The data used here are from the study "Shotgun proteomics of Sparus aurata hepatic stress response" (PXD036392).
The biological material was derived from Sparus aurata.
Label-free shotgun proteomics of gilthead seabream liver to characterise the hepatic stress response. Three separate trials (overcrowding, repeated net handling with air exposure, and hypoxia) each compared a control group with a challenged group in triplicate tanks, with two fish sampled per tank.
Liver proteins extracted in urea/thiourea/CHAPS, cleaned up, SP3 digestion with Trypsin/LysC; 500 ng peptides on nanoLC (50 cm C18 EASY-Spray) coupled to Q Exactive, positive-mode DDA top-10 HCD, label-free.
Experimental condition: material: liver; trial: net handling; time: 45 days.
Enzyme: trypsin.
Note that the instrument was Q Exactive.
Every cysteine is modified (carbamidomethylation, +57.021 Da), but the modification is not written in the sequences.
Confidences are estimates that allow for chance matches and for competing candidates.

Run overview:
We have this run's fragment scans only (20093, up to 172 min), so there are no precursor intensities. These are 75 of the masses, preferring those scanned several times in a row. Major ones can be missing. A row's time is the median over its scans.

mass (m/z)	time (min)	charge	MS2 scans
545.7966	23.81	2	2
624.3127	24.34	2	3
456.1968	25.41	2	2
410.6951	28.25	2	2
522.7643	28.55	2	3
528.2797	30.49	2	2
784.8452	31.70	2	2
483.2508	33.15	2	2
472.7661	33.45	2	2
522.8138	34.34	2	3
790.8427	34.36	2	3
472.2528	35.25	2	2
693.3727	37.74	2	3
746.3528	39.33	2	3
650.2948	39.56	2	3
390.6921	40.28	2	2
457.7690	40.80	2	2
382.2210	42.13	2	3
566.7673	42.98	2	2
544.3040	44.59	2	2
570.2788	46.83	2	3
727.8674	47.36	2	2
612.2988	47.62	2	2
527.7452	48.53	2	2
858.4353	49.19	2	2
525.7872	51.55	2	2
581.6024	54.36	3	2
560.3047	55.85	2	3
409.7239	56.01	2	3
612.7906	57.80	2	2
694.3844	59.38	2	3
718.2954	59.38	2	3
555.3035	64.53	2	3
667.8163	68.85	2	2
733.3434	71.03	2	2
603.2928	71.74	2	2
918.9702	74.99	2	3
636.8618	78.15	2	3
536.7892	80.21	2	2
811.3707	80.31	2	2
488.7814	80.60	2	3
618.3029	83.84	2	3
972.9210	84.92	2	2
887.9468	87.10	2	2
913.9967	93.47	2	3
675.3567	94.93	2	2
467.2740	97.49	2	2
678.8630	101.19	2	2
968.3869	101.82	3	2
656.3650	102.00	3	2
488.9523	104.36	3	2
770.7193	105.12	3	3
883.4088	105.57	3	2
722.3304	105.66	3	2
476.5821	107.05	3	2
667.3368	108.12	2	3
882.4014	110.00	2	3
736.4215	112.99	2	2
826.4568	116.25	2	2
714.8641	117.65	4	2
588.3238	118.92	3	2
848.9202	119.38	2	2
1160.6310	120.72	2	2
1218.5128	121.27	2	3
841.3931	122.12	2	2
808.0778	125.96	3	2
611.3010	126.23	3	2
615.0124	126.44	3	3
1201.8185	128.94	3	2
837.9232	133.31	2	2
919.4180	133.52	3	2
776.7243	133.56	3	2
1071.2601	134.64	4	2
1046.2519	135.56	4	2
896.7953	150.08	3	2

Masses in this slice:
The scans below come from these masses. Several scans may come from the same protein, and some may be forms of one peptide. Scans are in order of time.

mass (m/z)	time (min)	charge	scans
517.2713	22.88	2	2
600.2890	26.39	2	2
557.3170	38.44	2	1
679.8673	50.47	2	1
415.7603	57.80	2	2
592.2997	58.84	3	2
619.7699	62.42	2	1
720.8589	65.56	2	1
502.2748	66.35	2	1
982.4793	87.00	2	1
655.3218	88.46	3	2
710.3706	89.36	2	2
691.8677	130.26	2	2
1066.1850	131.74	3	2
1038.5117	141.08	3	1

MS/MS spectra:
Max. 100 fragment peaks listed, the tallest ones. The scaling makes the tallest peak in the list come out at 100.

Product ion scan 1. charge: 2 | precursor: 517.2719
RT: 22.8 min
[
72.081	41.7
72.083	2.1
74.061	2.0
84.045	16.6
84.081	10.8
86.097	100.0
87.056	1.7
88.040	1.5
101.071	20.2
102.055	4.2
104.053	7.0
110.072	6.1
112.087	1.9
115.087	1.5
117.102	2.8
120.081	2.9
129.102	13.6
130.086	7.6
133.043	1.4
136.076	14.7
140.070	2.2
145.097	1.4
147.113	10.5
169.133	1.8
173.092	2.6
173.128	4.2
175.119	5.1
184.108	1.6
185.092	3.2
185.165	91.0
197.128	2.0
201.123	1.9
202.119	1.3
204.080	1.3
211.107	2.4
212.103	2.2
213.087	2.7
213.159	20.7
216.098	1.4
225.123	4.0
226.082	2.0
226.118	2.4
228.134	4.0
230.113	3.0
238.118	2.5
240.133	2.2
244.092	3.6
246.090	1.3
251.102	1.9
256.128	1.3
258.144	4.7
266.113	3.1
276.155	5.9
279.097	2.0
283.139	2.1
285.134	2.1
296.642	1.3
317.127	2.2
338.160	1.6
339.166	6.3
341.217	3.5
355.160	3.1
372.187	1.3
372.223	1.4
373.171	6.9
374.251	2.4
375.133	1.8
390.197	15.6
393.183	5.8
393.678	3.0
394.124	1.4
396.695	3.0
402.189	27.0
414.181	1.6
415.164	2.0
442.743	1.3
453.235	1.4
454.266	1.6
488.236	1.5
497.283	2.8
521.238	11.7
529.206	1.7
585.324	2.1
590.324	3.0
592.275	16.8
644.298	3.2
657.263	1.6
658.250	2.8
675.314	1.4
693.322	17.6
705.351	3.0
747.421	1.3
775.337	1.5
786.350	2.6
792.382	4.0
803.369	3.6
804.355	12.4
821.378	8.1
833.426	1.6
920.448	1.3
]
Best hit: LVQTAMNEK
Conf.: confident
From: ATP-dependent 6-phosphofructokinase (PFKL, A0A671Z490)
Labelled peaks:
72.081	imm. V
74.061	imm. T
84.045	imm. E-H2O
84.081	imm. K-NH3
86.097	imm. L/I
87.056	imm. N
101.071	imm. Q
102.055	imm. E
104.053	imm. M
129.102	y1-H2O
130.086	y1-NH3
145.097	int(TA-CO)
147.113	y1
173.092	int(TA)
185.165	a2
202.119	int(QT-CO)
212.103	int(QT-H2O)
213.159	b2
216.098	int(NE-CO)
226.082	int(NE-H2O)
228.134	int(VQ)
230.113	int(QT)
244.092	int(NE)
246.090	int(MN)
258.144	y2-H2O
276.155	y2
296.642	y5++
317.127	int(AMN)
338.160	y6-H2O++
341.217	b3
372.187	y3-H2O
373.171	y3-NH3
375.133	int(MNE)
390.197	y3
402.189	y7-H2O++
521.238	y4
592.275	y5
675.314	y6-H2O
693.322	y6
803.369	y7-H2O
804.355	y7-NH3
821.378	y7
920.448	y8

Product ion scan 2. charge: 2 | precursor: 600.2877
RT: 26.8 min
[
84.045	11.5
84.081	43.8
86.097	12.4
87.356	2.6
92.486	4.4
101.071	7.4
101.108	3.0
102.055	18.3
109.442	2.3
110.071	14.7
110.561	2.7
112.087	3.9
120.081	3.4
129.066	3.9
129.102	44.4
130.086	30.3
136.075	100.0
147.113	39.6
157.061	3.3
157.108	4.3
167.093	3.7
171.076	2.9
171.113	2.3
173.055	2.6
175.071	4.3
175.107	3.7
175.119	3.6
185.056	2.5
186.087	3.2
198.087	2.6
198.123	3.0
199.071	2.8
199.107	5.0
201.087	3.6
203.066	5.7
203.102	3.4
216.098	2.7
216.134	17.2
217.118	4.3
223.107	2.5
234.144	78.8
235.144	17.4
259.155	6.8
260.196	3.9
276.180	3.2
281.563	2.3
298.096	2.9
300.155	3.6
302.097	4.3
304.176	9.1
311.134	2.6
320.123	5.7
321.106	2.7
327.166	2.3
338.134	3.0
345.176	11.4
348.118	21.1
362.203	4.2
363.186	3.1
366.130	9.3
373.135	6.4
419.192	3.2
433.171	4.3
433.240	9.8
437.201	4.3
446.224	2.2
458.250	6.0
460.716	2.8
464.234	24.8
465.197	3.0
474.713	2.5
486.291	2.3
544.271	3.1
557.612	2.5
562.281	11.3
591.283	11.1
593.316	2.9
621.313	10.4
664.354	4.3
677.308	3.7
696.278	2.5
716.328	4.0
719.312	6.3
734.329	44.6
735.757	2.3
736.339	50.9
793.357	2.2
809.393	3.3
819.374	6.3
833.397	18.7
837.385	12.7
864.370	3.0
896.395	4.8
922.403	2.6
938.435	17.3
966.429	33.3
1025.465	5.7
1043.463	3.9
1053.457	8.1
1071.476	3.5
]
Best hit: RFPGYDTESK
Conf.: confident
From: Large ribosomal subunit protein uL18 (RPL5, A0A671XQT6)
Labelled peaks:
84.045	imm. E-H2O
84.081	imm. K-NH3
101.108	imm. K
102.055	imm. E
112.087	imm. R-NH3
120.081	imm. F
129.102	y1-H2O
130.086	y1-NH3
136.075	imm. Y
147.113	y1
216.134	y2-H2O
217.118	y2-NH3
234.144	y2
276.180	a2
304.176	b2
345.176	y3-H2O
363.186	y3
419.192	b7++
433.171	int(PGYD)
446.224	y4-H2O
458.250	b4
464.234	y4
474.713	b8-H2O++
591.283	p-H2O++
593.316	a5
621.313	b5
719.312	b6-NH3
736.339	b6
809.393	a7
819.374	b7-H2O
837.385	b7
896.395	y8
938.435	a8
966.429	b8
1025.465	a9
1043.463	y9
1053.457	b9

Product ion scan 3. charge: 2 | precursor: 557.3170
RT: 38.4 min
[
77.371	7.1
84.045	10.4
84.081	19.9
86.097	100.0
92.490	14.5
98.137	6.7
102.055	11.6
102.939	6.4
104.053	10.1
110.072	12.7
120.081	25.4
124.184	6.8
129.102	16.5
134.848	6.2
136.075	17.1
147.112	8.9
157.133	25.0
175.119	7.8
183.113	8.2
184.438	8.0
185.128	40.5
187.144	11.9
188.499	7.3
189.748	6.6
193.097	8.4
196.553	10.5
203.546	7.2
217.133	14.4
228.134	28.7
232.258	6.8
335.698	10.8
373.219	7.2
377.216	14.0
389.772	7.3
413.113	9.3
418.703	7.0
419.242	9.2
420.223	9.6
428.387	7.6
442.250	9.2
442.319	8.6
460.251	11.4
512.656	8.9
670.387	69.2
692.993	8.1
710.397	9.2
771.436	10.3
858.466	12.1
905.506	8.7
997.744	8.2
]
Best hit: LAASTPLSPTR
Conf.: confident
From: Lamin B2 (LMNB2, A0A671Y0Q6)
Labelled peaks:
86.097	imm. L/I
157.133	a2
175.119	y1
185.128	b2
335.698	y6++
373.219	y3
377.216	y7-H2O++
460.251	y4
670.387	y6
771.436	y7
858.466	y8

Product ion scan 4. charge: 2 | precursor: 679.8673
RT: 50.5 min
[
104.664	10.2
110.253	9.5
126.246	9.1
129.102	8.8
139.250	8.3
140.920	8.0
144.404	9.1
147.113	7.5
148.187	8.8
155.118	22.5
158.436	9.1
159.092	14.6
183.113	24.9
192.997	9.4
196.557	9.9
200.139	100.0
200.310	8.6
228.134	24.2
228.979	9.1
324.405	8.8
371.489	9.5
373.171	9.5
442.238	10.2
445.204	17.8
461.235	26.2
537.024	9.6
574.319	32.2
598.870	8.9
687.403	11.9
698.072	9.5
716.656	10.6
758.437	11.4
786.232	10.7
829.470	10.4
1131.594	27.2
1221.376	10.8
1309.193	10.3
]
Best hit: NISTNAAIIANEK
Conf.: confident
From: Ba1 globin, like (HBE1, A0A671UR14)
Labelled peaks:
129.102	y1-H2O
147.113	y1
200.139	a2
228.134	b2
373.171	y3-NH3
461.235	y4
574.319	y5
687.403	y6
758.437	y7
829.470	y8
1131.594	y11

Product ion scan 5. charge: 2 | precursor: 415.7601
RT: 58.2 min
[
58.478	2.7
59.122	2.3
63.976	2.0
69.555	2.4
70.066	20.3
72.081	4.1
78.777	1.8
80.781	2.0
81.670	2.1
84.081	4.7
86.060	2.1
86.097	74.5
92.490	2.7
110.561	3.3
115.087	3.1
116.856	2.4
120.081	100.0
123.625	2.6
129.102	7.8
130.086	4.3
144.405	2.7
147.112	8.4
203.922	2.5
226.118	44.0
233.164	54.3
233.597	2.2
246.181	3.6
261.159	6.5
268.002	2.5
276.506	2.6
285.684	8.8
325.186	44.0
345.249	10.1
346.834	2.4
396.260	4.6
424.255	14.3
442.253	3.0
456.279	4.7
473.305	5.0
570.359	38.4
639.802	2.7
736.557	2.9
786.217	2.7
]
Best hit: LFPQVVK
Conf.: fairly confident
From: Fructose-bisphosphate aldolase B (aldob, P53447)
Labelled peaks:
70.066	imm. P
72.081	imm. V
84.081	imm. K-NH3
86.097	imm. L/I
120.081	imm. F
129.102	y1-H2O
130.086	y1-NH3
147.112	y1
226.118	int(PQ)
233.164	a2
246.181	y2
261.159	b2
285.684	y5++
325.186	int(PQV)
345.249	y3
424.255	int(PQVV)
456.279	y4-NH3
473.305	y4
570.359	y5

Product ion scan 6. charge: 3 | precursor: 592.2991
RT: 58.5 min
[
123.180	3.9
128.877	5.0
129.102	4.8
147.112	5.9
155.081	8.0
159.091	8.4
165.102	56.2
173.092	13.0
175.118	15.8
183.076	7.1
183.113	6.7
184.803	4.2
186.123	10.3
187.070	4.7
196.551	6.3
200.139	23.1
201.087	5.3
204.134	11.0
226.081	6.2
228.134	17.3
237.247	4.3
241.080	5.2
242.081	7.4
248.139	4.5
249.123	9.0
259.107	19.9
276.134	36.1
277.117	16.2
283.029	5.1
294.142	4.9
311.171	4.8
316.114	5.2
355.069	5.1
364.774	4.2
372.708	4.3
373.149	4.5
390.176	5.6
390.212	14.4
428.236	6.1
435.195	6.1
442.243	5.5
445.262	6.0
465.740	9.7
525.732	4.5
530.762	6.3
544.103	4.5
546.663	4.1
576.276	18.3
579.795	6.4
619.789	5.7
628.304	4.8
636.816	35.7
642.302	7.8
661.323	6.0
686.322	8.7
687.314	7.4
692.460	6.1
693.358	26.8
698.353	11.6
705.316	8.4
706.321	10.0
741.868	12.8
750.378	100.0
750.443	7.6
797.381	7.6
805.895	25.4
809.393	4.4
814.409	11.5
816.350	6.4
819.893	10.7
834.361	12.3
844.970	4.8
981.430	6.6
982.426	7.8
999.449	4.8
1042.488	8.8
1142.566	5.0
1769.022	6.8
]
Best hit: FQNINVENIEENRR
Conf.: confident
From: Fructose-bisphosphate aldolase B (aldob, P53447)
Labelled peaks:
175.118	y1
200.139	int(NI-CO)
228.134	int(NI)
248.139	a2
259.107	b2-NH3
276.134	b2
373.149	b3-NH3
390.176	b3
428.236	y3-NH3
445.262	y3
465.740	y7++
579.795	y9++
628.304	y10-NH3++
636.816	y10++
686.322	y5-NH3
693.358	y11++
698.353	b6-H2O
741.868	y12-NH3++
750.378	y12++
805.895	y13-NH3++
814.409	y13++
1042.488	y8-NH3

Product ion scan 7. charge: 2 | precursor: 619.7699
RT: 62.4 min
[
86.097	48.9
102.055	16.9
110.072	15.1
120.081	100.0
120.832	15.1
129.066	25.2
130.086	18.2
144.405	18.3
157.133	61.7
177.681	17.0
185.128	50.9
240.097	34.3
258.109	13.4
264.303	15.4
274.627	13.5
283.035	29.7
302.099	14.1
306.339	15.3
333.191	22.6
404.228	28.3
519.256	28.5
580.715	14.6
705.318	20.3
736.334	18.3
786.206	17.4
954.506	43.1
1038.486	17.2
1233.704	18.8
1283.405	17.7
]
Best hit: EQFEDADAWK
Conf.: confident
From: Calreticulin (CALR, A0A671VE88)
Labelled peaks:
102.055	a1
120.081	imm. F
130.086	y1-NH3
240.097	b2-H2O
258.109	b2
302.099	int(DAD)
333.191	y2
404.228	y3
519.256	y4
705.318	y6

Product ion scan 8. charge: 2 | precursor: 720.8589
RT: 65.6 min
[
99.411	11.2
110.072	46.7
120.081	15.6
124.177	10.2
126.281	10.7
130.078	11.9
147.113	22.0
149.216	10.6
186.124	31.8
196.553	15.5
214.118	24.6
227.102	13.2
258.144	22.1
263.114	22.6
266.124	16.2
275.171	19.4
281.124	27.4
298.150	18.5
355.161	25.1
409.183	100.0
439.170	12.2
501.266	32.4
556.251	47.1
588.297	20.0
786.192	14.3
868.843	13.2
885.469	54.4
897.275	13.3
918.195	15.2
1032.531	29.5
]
Best hit: [Acetyl]-THQFPSLSPEQK
Conf.: confident
From: Fructose-bisphosphate aldolase B (aldob, P53447)
Labelled peaks:
110.072	imm. H
120.081	imm. F
147.113	y1
227.102	int(PE)
258.144	y2-NH3
263.114	b2-H2O
266.124	int(HQ)
275.171	y2
281.124	b2
355.161	int(PEQ)
409.183	b3
501.266	y4
556.251	b4
588.297	y5
885.469	y8
1032.531	y9

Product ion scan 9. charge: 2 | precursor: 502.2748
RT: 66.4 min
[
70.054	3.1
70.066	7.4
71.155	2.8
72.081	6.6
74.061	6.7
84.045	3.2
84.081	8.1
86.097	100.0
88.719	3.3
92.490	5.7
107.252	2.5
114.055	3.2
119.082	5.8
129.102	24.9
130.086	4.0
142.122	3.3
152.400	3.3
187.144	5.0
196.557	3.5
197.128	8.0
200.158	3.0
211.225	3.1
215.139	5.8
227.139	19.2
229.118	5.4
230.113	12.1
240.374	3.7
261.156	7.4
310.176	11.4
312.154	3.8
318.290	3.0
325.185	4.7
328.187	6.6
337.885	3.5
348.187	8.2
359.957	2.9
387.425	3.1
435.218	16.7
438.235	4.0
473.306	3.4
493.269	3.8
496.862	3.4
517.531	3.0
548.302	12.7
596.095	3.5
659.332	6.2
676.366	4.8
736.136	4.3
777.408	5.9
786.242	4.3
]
Best hit: IDVQVTNSK
Conf.: fairly confident
From: SIS domain-containing protein (gckr, A0A671YWS5)
Labelled peaks:
72.081	imm. V
74.061	imm. T
84.045	imm. Q-NH3
84.081	imm. K-NH3
86.097	imm. L/I
129.102	y1-H2O
130.086	y1-NH3
229.118	b2
310.176	b3-H2O
328.187	b3
348.187	y3
438.235	b4-H2O
493.269	p-H2O++
548.302	y5
659.332	y6-NH3
676.366	y6

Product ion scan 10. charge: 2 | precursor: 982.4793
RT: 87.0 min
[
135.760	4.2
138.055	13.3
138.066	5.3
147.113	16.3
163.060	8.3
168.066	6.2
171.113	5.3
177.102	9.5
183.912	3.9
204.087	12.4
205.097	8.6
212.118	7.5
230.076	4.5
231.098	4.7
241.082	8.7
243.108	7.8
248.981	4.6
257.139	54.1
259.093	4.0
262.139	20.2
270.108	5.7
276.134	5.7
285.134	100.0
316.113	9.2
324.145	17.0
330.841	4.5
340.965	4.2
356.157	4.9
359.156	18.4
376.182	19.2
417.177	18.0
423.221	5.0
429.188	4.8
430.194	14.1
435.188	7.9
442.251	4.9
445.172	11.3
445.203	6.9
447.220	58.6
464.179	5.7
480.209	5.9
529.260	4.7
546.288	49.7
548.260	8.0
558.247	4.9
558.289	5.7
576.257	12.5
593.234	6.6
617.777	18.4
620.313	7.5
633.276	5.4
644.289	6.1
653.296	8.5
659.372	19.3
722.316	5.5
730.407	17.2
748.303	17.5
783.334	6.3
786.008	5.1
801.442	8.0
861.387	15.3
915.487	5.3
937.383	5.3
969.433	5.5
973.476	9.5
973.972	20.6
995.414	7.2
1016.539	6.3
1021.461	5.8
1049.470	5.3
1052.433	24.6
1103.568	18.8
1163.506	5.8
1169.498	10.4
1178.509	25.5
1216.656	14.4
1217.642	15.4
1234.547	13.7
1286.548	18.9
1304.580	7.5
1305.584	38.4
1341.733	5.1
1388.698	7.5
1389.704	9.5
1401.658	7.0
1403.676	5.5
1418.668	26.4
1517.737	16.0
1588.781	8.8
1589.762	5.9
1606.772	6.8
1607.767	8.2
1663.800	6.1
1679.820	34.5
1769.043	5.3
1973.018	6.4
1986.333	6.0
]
Best hit: HFSGFGDISTNAAIVANDK
Conf.: confident
From: a variant or close relative of Ba1 globin, like (HBE1, A0A671UR14)
Labelled peaks:
147.113	y1
171.113	int(VA)
177.102	int(GF-CO)
205.097	int(GF)
230.076	int(ND)
257.139	a2
262.139	y2
285.134	b2
359.156	y3-NH3
376.182	y3
429.188	b4
430.194	y4-NH3
447.220	y4
529.260	y5-NH3
546.288	y5
548.260	a5
558.247	b5-H2O
576.257	b5
617.777	b12++
633.276	b6
644.289	b13-H2O++
653.296	b13++
659.372	y6
730.407	y7
748.303	b7
801.442	y8
861.387	b8
915.487	y9
973.476	p-H2O++
973.972	p-NH3++
1016.539	y10
1049.470	b10
1103.568	y11
1163.506	b11
1216.656	y12
1234.547	b12
1305.584	b13
1388.698	y14
1389.704	y14 isotope
1418.668	b14
1517.737	b15
1588.781	b16
1679.820	y17

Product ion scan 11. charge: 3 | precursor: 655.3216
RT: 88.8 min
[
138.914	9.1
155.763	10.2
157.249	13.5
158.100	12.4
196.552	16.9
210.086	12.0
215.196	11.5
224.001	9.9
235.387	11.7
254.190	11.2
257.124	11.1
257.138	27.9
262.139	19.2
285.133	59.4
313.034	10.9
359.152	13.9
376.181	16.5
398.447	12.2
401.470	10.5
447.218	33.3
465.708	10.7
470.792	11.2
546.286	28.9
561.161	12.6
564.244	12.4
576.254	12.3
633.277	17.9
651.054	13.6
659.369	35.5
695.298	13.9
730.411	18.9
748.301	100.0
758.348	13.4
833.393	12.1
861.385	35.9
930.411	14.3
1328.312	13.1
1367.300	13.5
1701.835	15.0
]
The same neutral mass as scan 10, in a different charge state, but 2 min later. Recurring here: that scan's b7, b8, y2, y3, y4, y5, y6 and y7.
Best hit: HFSGFGDISTNAAIVANDK
Conf.: confident
From: a variant or close relative of Ba1 globin, like (HBE1, A0A671UR14)
Labelled peaks:
257.124	int(NAA)
257.138	a2
262.139	y2
285.133	b2
359.152	y3-NH3
376.181	y3
447.218	y4
465.708	b9-H2O++
546.286	y5
576.254	b5
633.277	b6
659.369	y6
730.411	y7
748.301	b7
833.393	a8
861.385	b8
930.411	b9-H2O

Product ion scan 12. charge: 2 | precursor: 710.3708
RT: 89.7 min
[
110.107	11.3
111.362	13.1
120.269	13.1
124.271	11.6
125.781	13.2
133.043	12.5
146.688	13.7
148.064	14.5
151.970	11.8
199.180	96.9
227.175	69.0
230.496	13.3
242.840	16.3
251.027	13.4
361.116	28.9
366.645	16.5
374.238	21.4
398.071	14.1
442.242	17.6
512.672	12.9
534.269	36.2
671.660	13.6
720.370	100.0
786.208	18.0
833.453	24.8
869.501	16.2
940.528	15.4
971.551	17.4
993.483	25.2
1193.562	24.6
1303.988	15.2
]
Best hit: LLAECISVCVGAK
Conf.: confident
From: Ba1 globin, like (HBE1, A0A671UR14)
Labelled peaks:
133.043	imm. C(cam)
199.180	a2
227.175	b2
361.116	int(AEC)
374.238	y4
534.269	y5
720.370	y7
833.453	y8
993.483	y9
1193.562	y11

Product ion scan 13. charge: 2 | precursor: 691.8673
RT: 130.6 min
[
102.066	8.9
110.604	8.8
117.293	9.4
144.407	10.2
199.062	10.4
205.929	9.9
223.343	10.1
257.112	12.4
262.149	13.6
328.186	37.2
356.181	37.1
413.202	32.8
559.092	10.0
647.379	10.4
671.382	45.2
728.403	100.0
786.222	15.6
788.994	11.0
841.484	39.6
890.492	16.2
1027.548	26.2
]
Best hit: [Formyl]-IDVGEIGPQALSR
Conf.: fairly confident
From: Ba1 globin, like (HBE1, A0A671UR14)
Labelled peaks:
257.112	b2
262.149	y2
328.186	a3
356.181	b3
413.202	b4
671.382	y6
728.403	y7
841.484	y8
1027.548	y10

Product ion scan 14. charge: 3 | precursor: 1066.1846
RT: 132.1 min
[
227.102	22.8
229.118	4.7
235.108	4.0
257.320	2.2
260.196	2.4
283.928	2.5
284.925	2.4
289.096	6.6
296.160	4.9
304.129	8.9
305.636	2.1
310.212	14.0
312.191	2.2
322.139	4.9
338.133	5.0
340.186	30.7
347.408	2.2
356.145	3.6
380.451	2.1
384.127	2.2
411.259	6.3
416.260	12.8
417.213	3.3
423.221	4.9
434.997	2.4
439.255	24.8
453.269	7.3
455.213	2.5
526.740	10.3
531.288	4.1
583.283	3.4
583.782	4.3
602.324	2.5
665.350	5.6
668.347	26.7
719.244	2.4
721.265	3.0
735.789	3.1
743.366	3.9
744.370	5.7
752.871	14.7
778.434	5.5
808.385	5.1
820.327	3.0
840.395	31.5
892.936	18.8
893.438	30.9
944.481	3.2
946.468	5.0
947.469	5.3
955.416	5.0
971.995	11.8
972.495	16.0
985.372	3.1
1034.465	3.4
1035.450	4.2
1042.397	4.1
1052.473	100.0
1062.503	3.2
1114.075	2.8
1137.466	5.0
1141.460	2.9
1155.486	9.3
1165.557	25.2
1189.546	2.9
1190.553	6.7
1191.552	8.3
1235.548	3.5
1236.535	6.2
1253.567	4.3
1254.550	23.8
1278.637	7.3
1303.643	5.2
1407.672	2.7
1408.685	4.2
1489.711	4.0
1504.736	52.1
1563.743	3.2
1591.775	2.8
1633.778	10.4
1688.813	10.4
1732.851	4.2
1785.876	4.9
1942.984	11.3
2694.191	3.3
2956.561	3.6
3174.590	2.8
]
Best hit: YASICQM[Oxidation]N[Deamidated]GLVPIVEPEILPDGDHDLQR
Conf.: fairly confident
From: Fructose-bisphosphate aldolase B (aldob, P53447)
Labelled peaks:
227.102	int(EP)
229.118	int(VE)
235.108	b2
289.096	int(CQ)
304.129	b3-H2O
310.212	int(LVP)
322.139	b3
338.133	int(EPE-H2O)
340.186	int(PEI)
356.145	int(EPE)
416.260	y3
417.213	b4-H2O
439.255	int(PIVE)
453.269	int(PEIL)
455.213	int(VEPE)
526.740	y9++
531.288	y4
583.283	y10++
583.782	y10++ isotope
665.350	int(PIVEPE)
668.347	y5
752.871	y13++
808.385	y14-H2O++
840.395	y7
955.416	y8
971.995	y17++
972.495	y17++ isotope
985.372	b8
1034.465	y9-H2O
1035.450	y9-NH3
1042.397	b9
1052.473	y9
1137.466	b10-H2O
1155.486	b10
1165.557	y10
1190.553	b11-CH4SO
1191.552	b11-CH4SO isotope
1236.535	b11-H2O
1254.550	b11
1278.637	y11
1407.672	y12
1408.685	y12 isotope
1504.736	y13
1563.743	b14
1633.778	y14
1732.851	y15
1942.984	y17

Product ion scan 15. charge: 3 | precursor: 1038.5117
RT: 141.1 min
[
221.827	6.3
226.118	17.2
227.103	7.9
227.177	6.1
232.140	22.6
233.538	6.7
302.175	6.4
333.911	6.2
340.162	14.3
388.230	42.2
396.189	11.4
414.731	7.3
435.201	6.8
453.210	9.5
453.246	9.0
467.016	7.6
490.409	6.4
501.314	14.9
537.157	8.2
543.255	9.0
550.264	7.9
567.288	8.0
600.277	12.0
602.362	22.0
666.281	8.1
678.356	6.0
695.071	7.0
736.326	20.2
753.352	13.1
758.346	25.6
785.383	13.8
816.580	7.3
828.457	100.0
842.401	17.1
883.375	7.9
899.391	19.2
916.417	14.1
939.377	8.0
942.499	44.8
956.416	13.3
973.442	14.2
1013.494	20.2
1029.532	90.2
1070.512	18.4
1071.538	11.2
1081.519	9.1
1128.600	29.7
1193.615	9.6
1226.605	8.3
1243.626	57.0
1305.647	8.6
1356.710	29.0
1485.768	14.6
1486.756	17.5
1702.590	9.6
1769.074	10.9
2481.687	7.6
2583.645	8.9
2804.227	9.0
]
Best hit: PQNLNDAYGPPSNFLEIDVSNPETIGVGR
Conf.: confident
From: Sorting nexin 3 (SNX3, A0A671V4H4)
Labelled peaks:
226.118	b2
227.103	int(PE)
232.140	y2
340.162	b3
388.230	y4
396.189	int(PPSN)
414.731	y8++
453.246	b4
501.314	y5
543.255	int(PPSNF)
550.264	b5-NH3
567.288	b5
602.362	y6
736.326	b7-NH3
753.352	b7
828.457	y8
899.391	b8-NH3
916.417	b8
942.499	y9
956.416	b9-NH3
973.442	b9
1029.532	y10
1128.600	y11
1226.605	y12-NH3
1243.626	y12
1356.710	y13

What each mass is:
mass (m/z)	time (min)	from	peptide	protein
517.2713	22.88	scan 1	LVQTAMNEK	PFKL
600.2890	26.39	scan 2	RFPGYDTESK	RPL5
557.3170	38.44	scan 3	LAASTPLSPTR	LMNB2
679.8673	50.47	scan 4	NISTNAAIIANEK	HBE1
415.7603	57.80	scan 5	LFPQVVK	aldob
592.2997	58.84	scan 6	FQNINVENIEENRR	aldob
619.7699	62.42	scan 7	EQFEDADAWK	CALR
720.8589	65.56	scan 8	[Acetyl]-THQFPSLSPEQK	aldob
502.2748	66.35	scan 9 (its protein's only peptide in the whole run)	IDVQVTNSK	gckr (rests on one peptide)
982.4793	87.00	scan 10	HFSGFGDISTNAAIVANDK	a variant or close relative of HBE1
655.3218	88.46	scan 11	HFSGFGDISTNAAIVANDK	a variant or close relative of HBE1
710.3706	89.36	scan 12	LLAECISVCVGAK	HBE1
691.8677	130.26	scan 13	[Formyl]-IDVGEIGPQALSR	HBE1
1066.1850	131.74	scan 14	YASICQM[Oxidation]N[Deamidated]GLVPIVEPEILPDGDHDLQR	aldob
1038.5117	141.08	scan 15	PQNLNDAYGPPSNFLEIDVSNPETIGVGR	SNX3

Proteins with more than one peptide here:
- Scans 4, 10, 11, 12 and 13: 4 peptides of Ba1 globin, like (HBE1, A0A671UR14) or of its close relatives.
- Scans 5, 6, 8 and 14: 4 peptides of Fructose-bisphosphate aldolase B (aldob, P53447). These scans cover residues 2-13, 44-57, 93-99 and 174-201 of its 364 residues.